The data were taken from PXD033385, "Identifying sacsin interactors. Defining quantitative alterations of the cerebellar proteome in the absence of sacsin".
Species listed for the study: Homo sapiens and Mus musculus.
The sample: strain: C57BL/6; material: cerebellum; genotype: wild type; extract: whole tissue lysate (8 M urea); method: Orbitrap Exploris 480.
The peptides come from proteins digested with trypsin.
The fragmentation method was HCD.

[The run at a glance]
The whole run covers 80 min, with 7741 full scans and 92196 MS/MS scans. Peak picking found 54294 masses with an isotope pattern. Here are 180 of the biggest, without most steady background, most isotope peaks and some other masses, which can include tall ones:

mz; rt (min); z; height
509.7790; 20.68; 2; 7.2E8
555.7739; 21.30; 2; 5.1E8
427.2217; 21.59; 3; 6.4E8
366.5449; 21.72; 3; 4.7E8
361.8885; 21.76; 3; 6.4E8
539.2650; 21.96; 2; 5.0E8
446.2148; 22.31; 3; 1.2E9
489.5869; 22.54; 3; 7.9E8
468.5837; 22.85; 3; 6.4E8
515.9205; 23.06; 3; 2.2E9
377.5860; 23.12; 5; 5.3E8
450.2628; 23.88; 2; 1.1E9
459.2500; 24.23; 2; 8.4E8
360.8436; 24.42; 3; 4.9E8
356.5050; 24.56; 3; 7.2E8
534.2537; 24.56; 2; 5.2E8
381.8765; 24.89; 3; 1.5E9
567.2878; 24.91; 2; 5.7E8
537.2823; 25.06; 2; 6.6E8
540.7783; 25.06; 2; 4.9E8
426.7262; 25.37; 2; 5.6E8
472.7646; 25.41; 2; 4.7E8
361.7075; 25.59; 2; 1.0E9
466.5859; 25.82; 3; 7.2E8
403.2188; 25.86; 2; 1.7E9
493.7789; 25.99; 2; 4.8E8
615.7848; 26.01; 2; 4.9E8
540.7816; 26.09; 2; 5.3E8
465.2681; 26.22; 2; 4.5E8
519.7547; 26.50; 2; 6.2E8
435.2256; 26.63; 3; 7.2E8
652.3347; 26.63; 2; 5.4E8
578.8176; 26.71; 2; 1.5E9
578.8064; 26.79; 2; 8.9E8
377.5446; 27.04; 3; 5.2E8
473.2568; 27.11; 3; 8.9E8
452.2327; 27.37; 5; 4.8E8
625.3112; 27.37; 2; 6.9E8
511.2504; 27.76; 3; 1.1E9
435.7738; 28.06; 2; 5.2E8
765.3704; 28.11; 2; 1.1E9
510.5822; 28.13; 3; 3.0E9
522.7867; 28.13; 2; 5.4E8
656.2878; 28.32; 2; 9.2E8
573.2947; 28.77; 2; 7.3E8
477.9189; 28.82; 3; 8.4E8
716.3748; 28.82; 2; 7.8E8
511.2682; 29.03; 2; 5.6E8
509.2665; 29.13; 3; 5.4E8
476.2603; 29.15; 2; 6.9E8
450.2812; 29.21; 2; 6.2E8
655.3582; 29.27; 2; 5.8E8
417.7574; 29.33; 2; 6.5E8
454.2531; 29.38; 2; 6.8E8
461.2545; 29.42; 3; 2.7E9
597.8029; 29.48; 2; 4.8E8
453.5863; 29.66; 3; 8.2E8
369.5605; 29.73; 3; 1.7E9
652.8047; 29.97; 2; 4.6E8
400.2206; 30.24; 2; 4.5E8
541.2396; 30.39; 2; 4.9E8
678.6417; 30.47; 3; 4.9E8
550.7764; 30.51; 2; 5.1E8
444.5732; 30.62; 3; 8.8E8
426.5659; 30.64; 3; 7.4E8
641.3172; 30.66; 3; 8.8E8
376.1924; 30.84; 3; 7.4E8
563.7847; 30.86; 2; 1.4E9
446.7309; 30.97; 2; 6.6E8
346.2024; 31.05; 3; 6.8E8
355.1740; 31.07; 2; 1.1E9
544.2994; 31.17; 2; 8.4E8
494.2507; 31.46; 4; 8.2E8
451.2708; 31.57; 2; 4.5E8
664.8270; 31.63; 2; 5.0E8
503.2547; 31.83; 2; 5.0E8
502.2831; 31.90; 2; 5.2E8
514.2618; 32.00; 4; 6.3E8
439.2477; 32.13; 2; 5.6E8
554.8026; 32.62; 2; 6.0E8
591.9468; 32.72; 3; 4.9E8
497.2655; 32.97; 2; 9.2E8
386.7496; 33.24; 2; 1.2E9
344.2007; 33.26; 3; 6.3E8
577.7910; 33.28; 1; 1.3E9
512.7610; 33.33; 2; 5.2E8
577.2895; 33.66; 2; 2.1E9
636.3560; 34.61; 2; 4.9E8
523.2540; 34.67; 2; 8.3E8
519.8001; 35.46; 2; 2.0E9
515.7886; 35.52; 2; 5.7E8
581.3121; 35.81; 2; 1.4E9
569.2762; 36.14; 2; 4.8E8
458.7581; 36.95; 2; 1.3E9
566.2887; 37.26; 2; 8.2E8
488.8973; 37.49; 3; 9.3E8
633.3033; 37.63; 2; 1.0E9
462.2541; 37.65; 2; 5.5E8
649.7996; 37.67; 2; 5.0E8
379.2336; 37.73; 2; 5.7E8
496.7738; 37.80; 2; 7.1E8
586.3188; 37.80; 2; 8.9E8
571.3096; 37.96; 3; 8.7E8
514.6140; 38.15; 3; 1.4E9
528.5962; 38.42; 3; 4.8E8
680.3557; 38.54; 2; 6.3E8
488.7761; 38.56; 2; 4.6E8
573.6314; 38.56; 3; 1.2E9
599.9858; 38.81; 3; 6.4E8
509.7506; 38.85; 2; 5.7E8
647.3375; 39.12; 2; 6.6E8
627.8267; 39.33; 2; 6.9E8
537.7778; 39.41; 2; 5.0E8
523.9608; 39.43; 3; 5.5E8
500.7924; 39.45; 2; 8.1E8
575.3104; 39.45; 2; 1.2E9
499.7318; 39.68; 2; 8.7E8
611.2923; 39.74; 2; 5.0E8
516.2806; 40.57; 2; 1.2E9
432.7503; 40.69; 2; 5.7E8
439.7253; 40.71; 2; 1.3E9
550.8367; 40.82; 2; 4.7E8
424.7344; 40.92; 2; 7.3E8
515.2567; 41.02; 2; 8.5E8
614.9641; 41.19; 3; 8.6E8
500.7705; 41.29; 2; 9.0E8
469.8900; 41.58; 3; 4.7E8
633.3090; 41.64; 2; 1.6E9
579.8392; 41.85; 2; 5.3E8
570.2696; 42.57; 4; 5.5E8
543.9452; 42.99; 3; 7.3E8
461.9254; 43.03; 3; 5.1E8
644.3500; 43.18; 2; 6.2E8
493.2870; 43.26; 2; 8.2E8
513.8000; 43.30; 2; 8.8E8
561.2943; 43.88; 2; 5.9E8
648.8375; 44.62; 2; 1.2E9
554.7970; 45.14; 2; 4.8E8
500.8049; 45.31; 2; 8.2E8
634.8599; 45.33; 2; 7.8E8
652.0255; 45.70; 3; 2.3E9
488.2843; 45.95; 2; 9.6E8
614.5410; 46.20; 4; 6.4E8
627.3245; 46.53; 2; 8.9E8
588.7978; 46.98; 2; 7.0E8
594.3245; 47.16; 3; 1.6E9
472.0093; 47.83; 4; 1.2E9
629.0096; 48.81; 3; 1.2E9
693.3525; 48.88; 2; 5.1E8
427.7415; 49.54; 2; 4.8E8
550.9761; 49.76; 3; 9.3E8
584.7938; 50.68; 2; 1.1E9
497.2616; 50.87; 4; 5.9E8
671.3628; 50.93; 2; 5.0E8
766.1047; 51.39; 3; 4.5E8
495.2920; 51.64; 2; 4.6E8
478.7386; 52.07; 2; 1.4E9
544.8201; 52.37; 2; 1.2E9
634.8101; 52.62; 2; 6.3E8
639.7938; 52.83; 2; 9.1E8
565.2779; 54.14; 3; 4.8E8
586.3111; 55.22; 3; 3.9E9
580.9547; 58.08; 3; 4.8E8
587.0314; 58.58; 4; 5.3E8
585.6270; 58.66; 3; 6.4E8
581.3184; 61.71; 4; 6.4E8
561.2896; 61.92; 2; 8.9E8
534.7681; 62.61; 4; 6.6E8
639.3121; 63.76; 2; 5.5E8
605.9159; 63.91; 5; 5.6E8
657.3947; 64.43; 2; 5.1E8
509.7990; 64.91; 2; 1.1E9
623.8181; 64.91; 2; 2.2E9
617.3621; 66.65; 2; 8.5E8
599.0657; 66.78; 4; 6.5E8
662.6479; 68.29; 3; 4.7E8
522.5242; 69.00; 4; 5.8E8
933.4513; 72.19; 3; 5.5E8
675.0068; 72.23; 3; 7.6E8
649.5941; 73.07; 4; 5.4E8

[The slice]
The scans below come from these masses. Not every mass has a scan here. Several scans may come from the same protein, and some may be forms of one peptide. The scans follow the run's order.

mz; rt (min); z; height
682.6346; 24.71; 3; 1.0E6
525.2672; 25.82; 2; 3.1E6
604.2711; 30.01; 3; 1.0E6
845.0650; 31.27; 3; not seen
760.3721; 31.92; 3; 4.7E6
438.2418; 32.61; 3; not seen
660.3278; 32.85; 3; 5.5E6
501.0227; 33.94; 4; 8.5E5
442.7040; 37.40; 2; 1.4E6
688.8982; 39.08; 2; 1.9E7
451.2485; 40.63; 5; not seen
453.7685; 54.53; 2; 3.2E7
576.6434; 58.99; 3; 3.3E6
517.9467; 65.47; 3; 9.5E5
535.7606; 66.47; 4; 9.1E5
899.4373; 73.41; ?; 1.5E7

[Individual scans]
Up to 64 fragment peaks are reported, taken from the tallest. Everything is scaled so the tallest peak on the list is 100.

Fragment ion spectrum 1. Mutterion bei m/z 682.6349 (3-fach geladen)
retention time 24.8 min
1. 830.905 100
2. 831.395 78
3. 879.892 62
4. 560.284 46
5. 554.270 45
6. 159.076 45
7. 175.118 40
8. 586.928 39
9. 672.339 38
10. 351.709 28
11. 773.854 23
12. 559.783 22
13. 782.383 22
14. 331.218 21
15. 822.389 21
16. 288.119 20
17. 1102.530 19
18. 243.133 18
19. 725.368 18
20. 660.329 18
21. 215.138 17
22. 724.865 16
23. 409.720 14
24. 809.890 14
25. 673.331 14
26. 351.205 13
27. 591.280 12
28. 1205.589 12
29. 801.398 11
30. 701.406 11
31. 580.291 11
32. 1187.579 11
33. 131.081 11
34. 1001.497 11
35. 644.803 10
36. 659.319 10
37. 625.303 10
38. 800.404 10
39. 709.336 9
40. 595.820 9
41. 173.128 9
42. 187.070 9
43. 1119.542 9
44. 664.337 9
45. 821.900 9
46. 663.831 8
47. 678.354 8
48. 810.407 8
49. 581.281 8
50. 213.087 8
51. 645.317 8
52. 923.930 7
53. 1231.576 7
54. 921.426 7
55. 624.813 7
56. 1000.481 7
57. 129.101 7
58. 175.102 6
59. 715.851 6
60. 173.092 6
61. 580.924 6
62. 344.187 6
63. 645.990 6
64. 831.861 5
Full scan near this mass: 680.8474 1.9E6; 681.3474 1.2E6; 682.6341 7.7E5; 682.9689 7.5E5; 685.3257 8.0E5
Top hit: TGEPDEEEGTFRS(ph)SIRR, 50%; TGEPDEEEGTFRSS(ph)IRR, 35%; TGEPDEEEGT(ph)FRSSIRR, 5%
Localization is not certain.
Source protein: Phospholemman (Fxyd1, Q9Z239)
What each peak is for the leading candidate:
131.081	a2
159.076	b2
175.118	y1
288.119	b3
331.218	y2
580.291	y9(2+)
586.928	y14(3+)
595.820	y10-H3PO4(2+)
644.803	y10(2+)
709.336	y11(2+)
724.865	y12-H3PO4(2+)
725.368	y12-H3PO4(2+) 13C
773.854	y12(2+)
782.383	y13-H3PO4(2+)
830.905	y14-H3PO4(2+)
879.892	y14(2+)
923.930	y16-H3PO4(2+)
1001.497	y7
1102.530	y8

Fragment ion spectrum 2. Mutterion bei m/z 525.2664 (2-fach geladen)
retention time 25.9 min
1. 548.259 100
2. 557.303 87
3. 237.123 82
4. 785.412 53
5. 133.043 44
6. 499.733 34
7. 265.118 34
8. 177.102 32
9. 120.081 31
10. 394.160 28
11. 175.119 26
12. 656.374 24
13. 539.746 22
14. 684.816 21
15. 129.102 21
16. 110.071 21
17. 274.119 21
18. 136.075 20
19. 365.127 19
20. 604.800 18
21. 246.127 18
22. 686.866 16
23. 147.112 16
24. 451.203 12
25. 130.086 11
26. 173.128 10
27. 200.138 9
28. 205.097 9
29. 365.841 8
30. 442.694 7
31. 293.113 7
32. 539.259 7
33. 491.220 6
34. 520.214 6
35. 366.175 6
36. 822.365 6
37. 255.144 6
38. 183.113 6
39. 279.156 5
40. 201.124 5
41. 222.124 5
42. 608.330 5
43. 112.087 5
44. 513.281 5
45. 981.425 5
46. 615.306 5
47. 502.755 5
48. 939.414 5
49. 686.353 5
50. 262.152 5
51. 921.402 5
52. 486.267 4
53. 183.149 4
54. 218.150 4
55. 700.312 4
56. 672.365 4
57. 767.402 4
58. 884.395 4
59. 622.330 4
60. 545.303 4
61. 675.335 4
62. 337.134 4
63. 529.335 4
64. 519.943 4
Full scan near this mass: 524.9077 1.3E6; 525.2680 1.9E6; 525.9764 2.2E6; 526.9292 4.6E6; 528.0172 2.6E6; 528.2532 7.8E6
Top hit: TYEVPSTPR, 99%
Source protein: ATP-sensitive inward rectifier potassium channel 12 (Kcnj12, P52187) (or a close relative)
What each peak is:
112.087	imm. R-NH3
136.075	imm. Y
175.119	y1
237.123	a2
255.144	y2-NH3
265.118	b2
279.156	y5(2+)
394.160	b3
557.303	y5
656.374	y6
767.402	y7-H2O
785.412	y7

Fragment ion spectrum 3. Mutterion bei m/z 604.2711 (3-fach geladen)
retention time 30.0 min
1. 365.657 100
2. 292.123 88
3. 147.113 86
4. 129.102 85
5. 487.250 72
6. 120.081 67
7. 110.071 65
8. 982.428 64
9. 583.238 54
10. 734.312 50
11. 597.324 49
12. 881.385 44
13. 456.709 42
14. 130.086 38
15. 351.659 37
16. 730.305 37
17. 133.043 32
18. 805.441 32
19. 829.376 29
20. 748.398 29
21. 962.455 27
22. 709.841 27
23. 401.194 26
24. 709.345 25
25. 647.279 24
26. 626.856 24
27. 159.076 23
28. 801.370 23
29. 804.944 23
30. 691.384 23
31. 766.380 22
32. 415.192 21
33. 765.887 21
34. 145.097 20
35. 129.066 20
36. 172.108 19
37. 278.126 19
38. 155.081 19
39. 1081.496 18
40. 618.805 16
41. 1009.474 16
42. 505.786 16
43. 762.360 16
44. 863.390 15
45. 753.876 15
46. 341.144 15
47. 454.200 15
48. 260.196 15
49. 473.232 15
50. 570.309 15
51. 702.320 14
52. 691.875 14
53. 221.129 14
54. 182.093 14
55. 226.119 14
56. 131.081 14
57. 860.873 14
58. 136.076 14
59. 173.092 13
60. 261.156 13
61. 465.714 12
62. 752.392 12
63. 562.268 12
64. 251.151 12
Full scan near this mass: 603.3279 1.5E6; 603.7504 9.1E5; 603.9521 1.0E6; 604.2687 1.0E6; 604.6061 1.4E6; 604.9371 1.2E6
Top hit: RC(cam)HEFVTFSC(cam)PGADK, 99%
Source protein: Protein kinase C beta type (Prkcb, P68404) (or a close relative)
What each peak is:
110.071	imm. H
120.081	imm. F
129.066	GA internal
129.102	y1-H2O
130.086	y1-NH3
133.043	imm. C(cam)
147.113	y1
155.081	PG internal
226.119	PGA internal
292.123	b4(2+)
341.144	PGAD internal
365.657	b5(2+)
415.192	b6(2+)
454.200	b3
456.709	b7-H2O(2+)
465.714	b7(2+)
487.250	y5
583.238	b4
647.279	y6
730.305	b5
734.312	y7
829.376	b6
881.385	y8
982.428	y9
1081.496	y10

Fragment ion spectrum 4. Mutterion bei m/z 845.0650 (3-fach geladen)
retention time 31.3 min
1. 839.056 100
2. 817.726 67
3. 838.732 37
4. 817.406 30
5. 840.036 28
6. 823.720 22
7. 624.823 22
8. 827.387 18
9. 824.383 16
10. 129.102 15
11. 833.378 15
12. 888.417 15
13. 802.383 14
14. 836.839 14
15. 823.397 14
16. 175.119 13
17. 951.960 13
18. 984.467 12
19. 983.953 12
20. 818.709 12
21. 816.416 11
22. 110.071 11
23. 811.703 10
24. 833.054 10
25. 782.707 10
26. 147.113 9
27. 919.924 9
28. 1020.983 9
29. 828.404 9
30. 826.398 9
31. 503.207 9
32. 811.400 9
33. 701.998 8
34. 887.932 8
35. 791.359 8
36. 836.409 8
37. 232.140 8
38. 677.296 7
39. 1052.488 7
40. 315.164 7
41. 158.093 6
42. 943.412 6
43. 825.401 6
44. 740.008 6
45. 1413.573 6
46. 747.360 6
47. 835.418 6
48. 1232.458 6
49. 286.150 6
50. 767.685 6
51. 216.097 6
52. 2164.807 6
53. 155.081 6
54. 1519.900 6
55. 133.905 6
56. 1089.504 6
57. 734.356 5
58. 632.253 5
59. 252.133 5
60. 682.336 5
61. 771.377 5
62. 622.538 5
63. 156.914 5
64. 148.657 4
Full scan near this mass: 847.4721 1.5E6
Top hit: QSVNHQM(ox)AQEDAQRLYQAGEGR at M+1, 85%; something else, 15%
Source protein: Annexin A7 (Anxa7, Q07076)
What each peak is:
110.071	imm. H
158.093	y1-NH3
175.119	y1
216.097	b2
232.140	y2
315.164	b3
624.823	y11(2+)
677.296	b6-NH3
682.336	y12(2+)
740.008	y19(3+)
823.397	precursor-CH4SO(3+)
839.056	precursor-NH3(3+)
919.924	y16(2+)
951.960	y17-CH4SO(2+)
983.953	y17(2+)
1052.488	y18(2+)

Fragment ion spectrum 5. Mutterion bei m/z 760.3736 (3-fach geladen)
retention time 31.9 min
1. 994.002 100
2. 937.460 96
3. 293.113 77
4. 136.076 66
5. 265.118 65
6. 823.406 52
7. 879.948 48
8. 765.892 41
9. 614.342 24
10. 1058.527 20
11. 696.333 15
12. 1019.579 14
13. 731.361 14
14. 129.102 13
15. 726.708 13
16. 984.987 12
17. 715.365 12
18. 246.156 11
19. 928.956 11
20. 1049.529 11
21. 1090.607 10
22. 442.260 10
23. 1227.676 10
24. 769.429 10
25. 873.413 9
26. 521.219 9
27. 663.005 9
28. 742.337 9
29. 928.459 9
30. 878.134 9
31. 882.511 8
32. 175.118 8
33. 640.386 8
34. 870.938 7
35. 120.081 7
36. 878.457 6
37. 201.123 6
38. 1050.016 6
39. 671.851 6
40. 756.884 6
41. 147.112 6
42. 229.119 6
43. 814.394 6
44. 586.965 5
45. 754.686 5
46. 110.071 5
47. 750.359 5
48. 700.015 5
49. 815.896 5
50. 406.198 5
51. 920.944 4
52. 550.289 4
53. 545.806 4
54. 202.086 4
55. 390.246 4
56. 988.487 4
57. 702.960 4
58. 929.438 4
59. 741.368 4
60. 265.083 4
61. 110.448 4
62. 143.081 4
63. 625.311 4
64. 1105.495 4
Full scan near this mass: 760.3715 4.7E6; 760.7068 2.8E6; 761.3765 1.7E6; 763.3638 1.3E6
Top hit: YEIDLDTSDHAHLEHISRK, 99%
Source protein: ATP-dependent 6-phosphofructokinase, muscle type (Pfkm, P47857)
What each peak is:
110.071	imm. H
129.102	y1-H2O
136.076	imm. Y
147.112	y1
201.123	IS internal
229.119	ID internal
265.118	a2
293.113	b2
390.246	y3
406.198	b3
521.219	b4
545.806	y9(2+)
614.342	y10(2+)
625.311	y16(3+)
640.386	y5
663.005	y17(3+)
671.851	y11(2+)
715.365	y12(2+)
754.686	precursor-NH3(3+)
756.884	y13-H2O(2+)
765.892	y13(2+)
769.429	y6
814.394	y14-H2O(2+)
823.406	y14(2+)
870.938	y15-H2O(2+)
879.948	y15(2+)
882.511	y7
928.459	y16-H2O(2+)
928.956	y16-NH3(2+)
937.460	y16(2+)
984.987	y17-H2O(2+)
994.002	y17(2+)
1019.579	y8
1049.529	y18-H2O(2+)
1050.016	y18-NH3(2+)
1058.527	y18(2+)
1090.607	y9
1227.676	y10

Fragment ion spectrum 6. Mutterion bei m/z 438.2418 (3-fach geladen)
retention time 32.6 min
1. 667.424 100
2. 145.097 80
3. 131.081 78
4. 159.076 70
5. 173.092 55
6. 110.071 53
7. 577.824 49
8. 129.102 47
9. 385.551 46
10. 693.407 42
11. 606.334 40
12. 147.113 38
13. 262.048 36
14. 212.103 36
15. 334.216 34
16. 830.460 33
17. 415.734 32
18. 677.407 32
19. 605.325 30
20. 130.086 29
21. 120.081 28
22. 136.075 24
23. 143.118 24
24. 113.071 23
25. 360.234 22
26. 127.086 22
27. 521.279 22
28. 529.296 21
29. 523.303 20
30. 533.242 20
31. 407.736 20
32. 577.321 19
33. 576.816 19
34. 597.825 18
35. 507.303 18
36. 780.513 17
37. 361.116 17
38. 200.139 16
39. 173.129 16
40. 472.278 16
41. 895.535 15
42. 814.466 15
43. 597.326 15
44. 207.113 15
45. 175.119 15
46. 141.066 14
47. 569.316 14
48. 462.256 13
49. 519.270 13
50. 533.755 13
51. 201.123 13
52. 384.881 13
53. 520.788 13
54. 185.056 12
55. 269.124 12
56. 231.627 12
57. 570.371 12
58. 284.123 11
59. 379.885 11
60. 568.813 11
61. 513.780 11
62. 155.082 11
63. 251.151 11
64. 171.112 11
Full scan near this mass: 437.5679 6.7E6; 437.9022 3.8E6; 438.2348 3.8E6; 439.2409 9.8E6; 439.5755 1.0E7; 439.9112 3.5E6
Top hit: TGPNLH(ox)GLFGRK, 65%; something else, 35%
Source protein: Cytochrome c, somatic (Cycs, P62897), if the peptide is right
What each peak is:
110.071	imm. H
120.081	imm. F
129.102	y1-H2O
130.086	y1-NH3
131.081	a2
141.066	b2-H2O
147.113	y1
159.076	b2
269.124	GPN internal
360.234	y3
385.551	y10(3+)
415.734	y7(2+)
472.278	y8(2+)
507.303	y4
520.788	y9-NH3(2+)
529.296	y9(2+)
569.316	y10-NH3(2+)
577.824	y10(2+)
597.825	y11-NH3(2+)
606.334	y11(2+)
677.407	y6
830.460	y7

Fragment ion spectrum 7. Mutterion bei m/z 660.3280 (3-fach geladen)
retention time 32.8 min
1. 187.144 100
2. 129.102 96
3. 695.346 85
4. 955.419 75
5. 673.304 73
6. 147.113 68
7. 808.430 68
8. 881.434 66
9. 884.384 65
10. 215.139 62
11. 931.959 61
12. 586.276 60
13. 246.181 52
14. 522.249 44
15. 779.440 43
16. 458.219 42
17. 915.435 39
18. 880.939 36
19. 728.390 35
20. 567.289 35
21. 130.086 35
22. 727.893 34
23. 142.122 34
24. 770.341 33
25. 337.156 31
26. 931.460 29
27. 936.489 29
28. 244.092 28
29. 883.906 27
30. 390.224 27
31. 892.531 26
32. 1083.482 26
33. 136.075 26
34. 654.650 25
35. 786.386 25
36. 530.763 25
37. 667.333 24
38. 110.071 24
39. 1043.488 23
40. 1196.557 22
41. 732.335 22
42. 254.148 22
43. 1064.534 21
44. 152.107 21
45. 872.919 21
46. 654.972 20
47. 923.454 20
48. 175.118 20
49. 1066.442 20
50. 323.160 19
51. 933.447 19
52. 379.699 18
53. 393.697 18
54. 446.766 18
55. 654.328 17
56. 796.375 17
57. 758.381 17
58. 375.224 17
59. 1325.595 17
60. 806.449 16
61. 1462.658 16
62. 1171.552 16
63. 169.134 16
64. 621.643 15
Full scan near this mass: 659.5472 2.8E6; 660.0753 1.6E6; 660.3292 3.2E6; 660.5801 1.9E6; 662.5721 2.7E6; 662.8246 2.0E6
Top hit: SYREHIEQQIQTYQR, 99%
Source protein: Exocyst complex component 7 (Exoc7, O35250)
What each peak is:
110.071	imm. H
136.075	imm. Y
175.118	y1
337.156	b5(2+)
393.697	b6(2+)
458.219	b7(2+)
522.249	b8(2+)
567.289	y4
586.276	b9(2+)
654.328	precursor-H2O(3+)
654.650	precursor-NH3(3+)
673.304	b5
695.346	y5
786.386	b6
808.430	y6
915.435	b7
936.489	y7
1043.488	b8
1171.552	b9

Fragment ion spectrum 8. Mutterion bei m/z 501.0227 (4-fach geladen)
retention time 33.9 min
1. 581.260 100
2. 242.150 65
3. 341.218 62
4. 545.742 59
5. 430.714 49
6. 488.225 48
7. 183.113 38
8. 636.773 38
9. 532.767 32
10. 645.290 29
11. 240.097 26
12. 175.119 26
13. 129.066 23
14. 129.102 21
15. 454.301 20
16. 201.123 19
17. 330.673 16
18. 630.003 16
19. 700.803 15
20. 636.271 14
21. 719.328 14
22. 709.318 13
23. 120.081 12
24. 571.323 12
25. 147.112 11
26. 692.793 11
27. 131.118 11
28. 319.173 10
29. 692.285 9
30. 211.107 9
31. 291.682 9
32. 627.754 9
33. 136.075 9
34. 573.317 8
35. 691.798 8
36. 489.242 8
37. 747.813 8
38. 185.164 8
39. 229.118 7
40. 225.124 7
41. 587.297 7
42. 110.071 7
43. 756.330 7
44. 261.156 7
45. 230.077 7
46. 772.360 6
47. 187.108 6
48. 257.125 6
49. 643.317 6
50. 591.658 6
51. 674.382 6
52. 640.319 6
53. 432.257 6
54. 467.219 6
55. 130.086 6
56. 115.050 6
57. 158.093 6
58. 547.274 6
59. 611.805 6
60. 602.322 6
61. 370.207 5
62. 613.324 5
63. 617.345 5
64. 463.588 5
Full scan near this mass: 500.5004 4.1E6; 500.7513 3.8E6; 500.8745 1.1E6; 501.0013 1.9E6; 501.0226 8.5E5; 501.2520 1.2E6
Top hit: unknown

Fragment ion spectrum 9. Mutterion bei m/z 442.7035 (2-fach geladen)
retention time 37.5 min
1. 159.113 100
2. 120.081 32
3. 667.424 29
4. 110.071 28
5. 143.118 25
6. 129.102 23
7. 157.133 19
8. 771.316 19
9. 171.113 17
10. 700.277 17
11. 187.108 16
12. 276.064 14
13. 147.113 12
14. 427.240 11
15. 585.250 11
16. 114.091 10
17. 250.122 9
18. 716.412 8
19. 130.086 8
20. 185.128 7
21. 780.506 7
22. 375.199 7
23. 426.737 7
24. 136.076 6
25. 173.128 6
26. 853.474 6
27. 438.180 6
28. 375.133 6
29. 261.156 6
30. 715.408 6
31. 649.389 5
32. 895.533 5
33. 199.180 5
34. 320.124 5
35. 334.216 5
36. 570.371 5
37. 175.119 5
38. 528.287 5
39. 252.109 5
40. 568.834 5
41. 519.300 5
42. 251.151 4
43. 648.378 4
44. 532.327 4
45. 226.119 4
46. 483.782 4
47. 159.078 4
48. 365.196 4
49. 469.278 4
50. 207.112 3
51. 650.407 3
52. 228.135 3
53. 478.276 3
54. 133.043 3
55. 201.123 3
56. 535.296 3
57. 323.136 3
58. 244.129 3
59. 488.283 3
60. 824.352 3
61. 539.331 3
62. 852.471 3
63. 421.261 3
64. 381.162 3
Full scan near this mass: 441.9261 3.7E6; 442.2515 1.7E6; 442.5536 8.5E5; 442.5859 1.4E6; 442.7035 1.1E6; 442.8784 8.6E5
Top hit: IADFGMCK, 70%; LADFGMCK, 30%
I/L variants: identical fragment masses.
Source protein: Protein kinase C beta type (Prkcb, P68404) (or a close relative)
What each peak is for the leading candidate:
120.081	imm. F
129.102	y1-H2O
130.086	y1-NH3
147.113	y1
157.133	a2
185.128	b2
250.122	y2
320.124	DFG internal
381.162	y3
438.180	y4
585.250	y5
700.277	y6
771.316	y7

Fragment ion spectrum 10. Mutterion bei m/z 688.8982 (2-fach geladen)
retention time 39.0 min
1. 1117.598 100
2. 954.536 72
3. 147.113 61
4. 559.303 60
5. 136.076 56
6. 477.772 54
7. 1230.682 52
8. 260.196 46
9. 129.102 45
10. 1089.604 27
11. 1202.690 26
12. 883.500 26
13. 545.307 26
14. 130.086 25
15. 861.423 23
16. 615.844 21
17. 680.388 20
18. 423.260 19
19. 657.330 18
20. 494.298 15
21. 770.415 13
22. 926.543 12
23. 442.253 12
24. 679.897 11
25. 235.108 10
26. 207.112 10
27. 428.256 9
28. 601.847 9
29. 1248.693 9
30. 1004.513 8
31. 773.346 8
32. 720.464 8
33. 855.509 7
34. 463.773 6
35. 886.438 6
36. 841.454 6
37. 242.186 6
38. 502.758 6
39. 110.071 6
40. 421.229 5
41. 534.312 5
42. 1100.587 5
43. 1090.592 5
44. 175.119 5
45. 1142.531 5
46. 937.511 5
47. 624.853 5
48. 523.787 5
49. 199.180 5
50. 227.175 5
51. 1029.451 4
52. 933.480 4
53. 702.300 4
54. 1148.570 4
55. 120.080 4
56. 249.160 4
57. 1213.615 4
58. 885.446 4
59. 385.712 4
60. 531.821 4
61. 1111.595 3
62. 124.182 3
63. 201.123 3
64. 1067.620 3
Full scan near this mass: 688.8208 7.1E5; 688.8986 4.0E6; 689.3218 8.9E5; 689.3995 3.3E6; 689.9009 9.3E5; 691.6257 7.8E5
Top hit: KGERADLIAYLK, 99%
Source protein: Cytochrome c, somatic (Cycs, P62897)
What each peak is:
129.102	y1-H2O
130.086	y1-NH3
136.076	imm. Y
147.113	y1
199.180	LI-CO internal
207.112	AY-CO internal
227.175	LI internal
235.108	AY internal
242.186	y2-H2O
260.196	y2
385.712	b7(2+)
423.260	y3
442.253	b8(2+)
477.772	b9(2+)
494.298	y4
531.821	y9(2+)
559.303	b10(2+)
615.844	b11(2+)
624.853	y11(2+)
657.330	b6
679.897	precursor-H2O(2+)
680.388	precursor-NH3(2+)
720.464	y6
770.415	b7
855.509	a8
883.500	b8
926.543	a9
937.511	b9-NH3
954.536	b9
1089.604	a10
1117.598	b10
1202.690	a11
1230.682	b11
1248.693	y11

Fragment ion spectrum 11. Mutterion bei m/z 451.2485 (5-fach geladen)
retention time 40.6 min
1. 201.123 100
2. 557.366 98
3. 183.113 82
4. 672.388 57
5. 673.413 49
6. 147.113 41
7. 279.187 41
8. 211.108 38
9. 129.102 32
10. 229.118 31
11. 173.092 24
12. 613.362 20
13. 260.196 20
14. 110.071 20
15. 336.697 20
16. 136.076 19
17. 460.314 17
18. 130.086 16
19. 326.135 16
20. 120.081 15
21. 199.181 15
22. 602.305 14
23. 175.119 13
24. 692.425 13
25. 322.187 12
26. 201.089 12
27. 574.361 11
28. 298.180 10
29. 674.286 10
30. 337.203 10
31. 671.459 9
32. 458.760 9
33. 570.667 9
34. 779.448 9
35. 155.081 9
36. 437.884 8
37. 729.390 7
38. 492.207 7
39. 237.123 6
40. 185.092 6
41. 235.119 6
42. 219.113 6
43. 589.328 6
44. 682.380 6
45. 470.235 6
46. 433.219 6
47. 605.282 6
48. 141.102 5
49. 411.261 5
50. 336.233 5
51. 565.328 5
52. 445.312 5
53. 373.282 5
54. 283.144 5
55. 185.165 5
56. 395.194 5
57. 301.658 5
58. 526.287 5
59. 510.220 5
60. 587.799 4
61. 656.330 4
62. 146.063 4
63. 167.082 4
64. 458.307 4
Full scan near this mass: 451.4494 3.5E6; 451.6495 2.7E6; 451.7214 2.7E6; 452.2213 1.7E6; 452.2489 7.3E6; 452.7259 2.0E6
Top hit: AENDLNELKPLVHSPHAIVR, 90%
Source protein: WD repeat-containing protein 26 (Wdr26, E0CYH4)
What each peak is:
110.071	imm. H
173.092	a2
175.119	y1
201.089	b2
458.307	y4
458.760	y8(2+)
570.667	y15(3+)
613.362	y11(2+)
692.425	y6
779.448	y7

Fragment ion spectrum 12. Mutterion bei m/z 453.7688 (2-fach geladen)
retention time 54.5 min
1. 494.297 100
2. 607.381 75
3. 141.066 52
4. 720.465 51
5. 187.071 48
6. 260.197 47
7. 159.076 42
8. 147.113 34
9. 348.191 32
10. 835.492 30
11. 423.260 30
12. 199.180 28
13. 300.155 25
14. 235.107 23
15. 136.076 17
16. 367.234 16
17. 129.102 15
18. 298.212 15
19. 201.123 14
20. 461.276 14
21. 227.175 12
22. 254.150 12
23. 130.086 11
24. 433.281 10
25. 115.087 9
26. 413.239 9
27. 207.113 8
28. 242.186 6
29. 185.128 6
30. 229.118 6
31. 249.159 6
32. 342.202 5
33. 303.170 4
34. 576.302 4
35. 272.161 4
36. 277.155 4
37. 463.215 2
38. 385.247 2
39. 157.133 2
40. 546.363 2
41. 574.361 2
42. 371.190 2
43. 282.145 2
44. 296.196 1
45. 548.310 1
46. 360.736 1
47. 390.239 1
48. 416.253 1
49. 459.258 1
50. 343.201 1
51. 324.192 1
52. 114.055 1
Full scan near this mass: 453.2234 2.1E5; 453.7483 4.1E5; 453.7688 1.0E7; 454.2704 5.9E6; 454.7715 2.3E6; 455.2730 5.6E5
Against scan 10, the neutral mass is about 470.26 Da lighter. Recurring here: that scan's y1, y2, y3, y4 and y6. Shifted by that mass: that scan's b6 to 187.071 (b2 here), b7 to 300.155 (b3 here), b8 to 413.239 (b4 here).
Top hit: ADLIAYLK, 99%
Source protein: Cytochrome c, somatic (Cycs, P62897)
What each peak is:
129.102	y1-H2O
130.086	y1-NH3
136.076	imm. Y
147.113	y1
157.133	IA-CO internal
159.076	a2
185.128	IA internal
187.071	b2
199.180	LI-CO internal
201.123	DL-CO internal
207.113	AY-CO internal
227.175	LI internal
229.118	DL internal
235.107	AY internal
242.186	y2-H2O
249.159	YL-CO internal
260.197	y2
272.161	a3
277.155	YL internal
282.145	b3-H2O
298.212	LIA internal
300.155	b3
342.202	DLI internal
348.191	IAY internal
360.736	y6(2+)
385.247	a4
413.239	b4
423.260	y3
461.276	LIAY internal
494.297	y4
607.381	y5
720.465	y6
835.492	y7

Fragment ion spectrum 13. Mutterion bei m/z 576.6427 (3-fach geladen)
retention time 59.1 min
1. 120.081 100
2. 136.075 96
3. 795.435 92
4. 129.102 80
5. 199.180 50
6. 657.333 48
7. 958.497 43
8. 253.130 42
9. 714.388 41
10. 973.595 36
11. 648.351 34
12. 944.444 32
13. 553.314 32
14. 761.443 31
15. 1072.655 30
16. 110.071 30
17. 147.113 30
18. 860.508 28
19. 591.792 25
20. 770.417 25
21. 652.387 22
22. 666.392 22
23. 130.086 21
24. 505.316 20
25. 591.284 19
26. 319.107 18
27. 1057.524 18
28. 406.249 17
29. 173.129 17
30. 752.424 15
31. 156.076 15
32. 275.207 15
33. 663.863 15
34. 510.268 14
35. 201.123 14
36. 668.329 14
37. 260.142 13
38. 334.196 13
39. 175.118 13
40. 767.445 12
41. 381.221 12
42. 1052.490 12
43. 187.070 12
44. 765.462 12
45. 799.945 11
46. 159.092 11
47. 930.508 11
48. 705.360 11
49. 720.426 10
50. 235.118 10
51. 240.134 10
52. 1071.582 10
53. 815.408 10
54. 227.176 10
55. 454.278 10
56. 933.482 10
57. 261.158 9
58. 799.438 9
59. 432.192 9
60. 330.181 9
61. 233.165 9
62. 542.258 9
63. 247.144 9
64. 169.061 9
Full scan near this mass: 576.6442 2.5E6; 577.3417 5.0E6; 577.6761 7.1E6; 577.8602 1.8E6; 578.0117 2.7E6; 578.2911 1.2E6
Top hit: LRAPDLEYLFEKPH, 99%
Source protein: Succinate dehydrogenase assembly factor 2, mitochondrial (Sdhaf2, Q8C6I2)
What each peak is:
110.071	imm. H
120.081	imm. F
136.075	imm. Y
156.076	y1
233.165	LF-CO internal
235.118	y2-H2O
253.130	y2
261.158	LF internal
381.221	y3
510.268	y4
553.314	b5
657.333	y5
666.392	b6
767.445	a7
770.417	y6
795.435	b7
930.508	a8
933.482	y7
958.497	b8
1071.582	b9
Likely co-fragmented peptide: LLGNM(ox)IVIVLGHHLGK, charge 3, m/z 577.34; its peaks: y1 147.113, b2 227.176, y4 454.278, y7 761.443, y8 860.508, y9 973.595, y10 1072.655

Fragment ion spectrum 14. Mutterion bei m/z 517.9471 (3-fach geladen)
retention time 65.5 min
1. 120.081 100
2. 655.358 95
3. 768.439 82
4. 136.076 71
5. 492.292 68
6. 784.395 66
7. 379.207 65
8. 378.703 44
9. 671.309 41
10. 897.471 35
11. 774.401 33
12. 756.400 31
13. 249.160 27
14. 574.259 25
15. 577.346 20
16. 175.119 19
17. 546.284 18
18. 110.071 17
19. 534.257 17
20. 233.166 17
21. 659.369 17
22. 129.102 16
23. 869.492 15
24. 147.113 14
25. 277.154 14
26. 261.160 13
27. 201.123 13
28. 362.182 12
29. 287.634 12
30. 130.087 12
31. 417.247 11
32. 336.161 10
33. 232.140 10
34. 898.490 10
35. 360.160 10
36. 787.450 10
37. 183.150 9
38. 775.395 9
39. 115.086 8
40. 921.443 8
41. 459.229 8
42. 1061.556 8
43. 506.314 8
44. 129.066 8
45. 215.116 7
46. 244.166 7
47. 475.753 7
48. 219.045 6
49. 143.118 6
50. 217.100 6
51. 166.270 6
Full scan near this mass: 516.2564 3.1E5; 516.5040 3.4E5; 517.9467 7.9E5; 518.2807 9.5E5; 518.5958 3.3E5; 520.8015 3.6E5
Top hit: SSQRDPILYLFGR, 99%
Source protein: Testis-expressed protein 2 (Tex2, Q6ZPJ0)
What each peak is:
120.081	imm. F
136.076	imm. Y
175.119	y1
215.116	y2-NH3
232.140	y2
233.166	LF-CO internal
249.160	LY-CO internal
261.160	LF internal
277.154	LY internal
287.634	b5(2+)
336.161	b6(2+)
362.182	y3-NH3
379.207	y3
459.229	b4
492.292	y4
574.259	b5
655.358	y5
671.309	b6
756.400	a7
768.439	y6
784.395	b7
897.471	b8

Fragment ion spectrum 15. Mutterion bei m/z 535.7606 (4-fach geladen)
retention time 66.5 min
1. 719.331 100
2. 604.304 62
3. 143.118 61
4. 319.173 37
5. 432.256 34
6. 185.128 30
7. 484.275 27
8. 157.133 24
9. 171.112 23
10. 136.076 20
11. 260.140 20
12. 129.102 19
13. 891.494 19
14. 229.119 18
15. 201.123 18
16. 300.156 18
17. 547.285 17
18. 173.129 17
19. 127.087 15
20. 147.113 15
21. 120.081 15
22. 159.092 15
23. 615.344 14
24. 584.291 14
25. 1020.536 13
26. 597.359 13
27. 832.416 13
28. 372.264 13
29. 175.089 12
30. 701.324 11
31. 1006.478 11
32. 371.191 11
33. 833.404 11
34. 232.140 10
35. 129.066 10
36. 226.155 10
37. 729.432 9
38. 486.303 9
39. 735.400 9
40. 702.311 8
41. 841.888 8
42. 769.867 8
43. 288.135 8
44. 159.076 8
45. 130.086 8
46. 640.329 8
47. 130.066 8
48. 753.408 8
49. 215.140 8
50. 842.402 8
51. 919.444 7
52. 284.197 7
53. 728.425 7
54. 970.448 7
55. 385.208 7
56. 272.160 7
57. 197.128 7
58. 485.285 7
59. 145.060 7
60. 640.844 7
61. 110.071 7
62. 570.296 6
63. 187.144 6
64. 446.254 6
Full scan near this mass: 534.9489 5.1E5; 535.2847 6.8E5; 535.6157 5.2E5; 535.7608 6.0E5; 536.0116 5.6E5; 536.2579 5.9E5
Top hit: GITWGEDTLM(ox)EYLENPKK, 99%
Source protein: Cytochrome c, somatic (Cycs, P62897)
What each peak is:
129.102	y1-H2O
130.086	y1-NH3
136.076	imm. Y
143.118	a2
147.113	y1
159.092	imm. W
171.112	b2
272.160	b3
372.264	y3
446.254	y7(2+)
486.303	y4
584.291	y9(2+)
615.344	y5
728.425	y6
841.888	y14(2+)
891.494	y7
1020.536	y8
Likely co-fragmented peptide: LAVEALSSLDGDLSGR, charge 3, m/z 534.95; its peaks: b2 185.128, y2 232.140, b3 284.197, y3 319.173, y4 432.256, b5 484.275, y5 547.285, b6 597.359, y6 604.304, y7 719.331, y8 832.416, y9 919.444, y10 1006.478

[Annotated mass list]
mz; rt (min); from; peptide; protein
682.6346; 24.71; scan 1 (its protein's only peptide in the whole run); TGEPDEEEGTFRS(ph)SIRR (site uncertain); Fxyd1 (rests on one peptide)
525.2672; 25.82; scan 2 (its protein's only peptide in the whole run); TYEVPSTPR; Kcnj12 (or a close relative) (rests on one peptide)
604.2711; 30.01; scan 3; RC(cam)HEFVTFSC(cam)PGADK; Prkcb (or a close relative)
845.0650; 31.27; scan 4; QSVNHQM(ox)AQEDAQRLYQAGEGR at M+1; Anxa7
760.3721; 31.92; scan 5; YEIDLDTSDHAHLEHISRK; Pfkm
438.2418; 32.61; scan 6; TGPNLH(ox)GLFGRK (uncertain); Cycs, if the peptide is right
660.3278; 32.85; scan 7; SYREHIEQQIQTYQR; Exoc7
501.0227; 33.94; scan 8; unassigned; -
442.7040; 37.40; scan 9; IADFGMCK (I or L uncertain); Prkcb (or a close relative)
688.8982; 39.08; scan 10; KGERADLIAYLK; Cycs
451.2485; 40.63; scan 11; AENDLNELKPLVHSPHAIVR; Wdr26
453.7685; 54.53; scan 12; ADLIAYLK; Cycs
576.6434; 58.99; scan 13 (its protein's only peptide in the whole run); LRAPDLEYLFEKPH; Sdhaf2 (rests on one peptide)
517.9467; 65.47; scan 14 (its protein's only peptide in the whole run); SSQRDPILYLFGR; Tex2 (rests on one peptide)
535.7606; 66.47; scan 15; GITWGEDTLM(ox)EYLENPKK; Cycs
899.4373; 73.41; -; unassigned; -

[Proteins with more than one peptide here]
- Scans 3 and 9: 2 peptides of Protein kinase C beta type (Prkcb, P68404). These scans cover residues 77-91 and 482-489 of its 671 residues. Each could also come from a close relative.
- Scans 10, 12 and 15: 3 peptides of Cytochrome c, somatic (Cycs, P62897). These scans cover residues 57-74 and 89-100 of its 105 residues. Scan 6 may belong here too.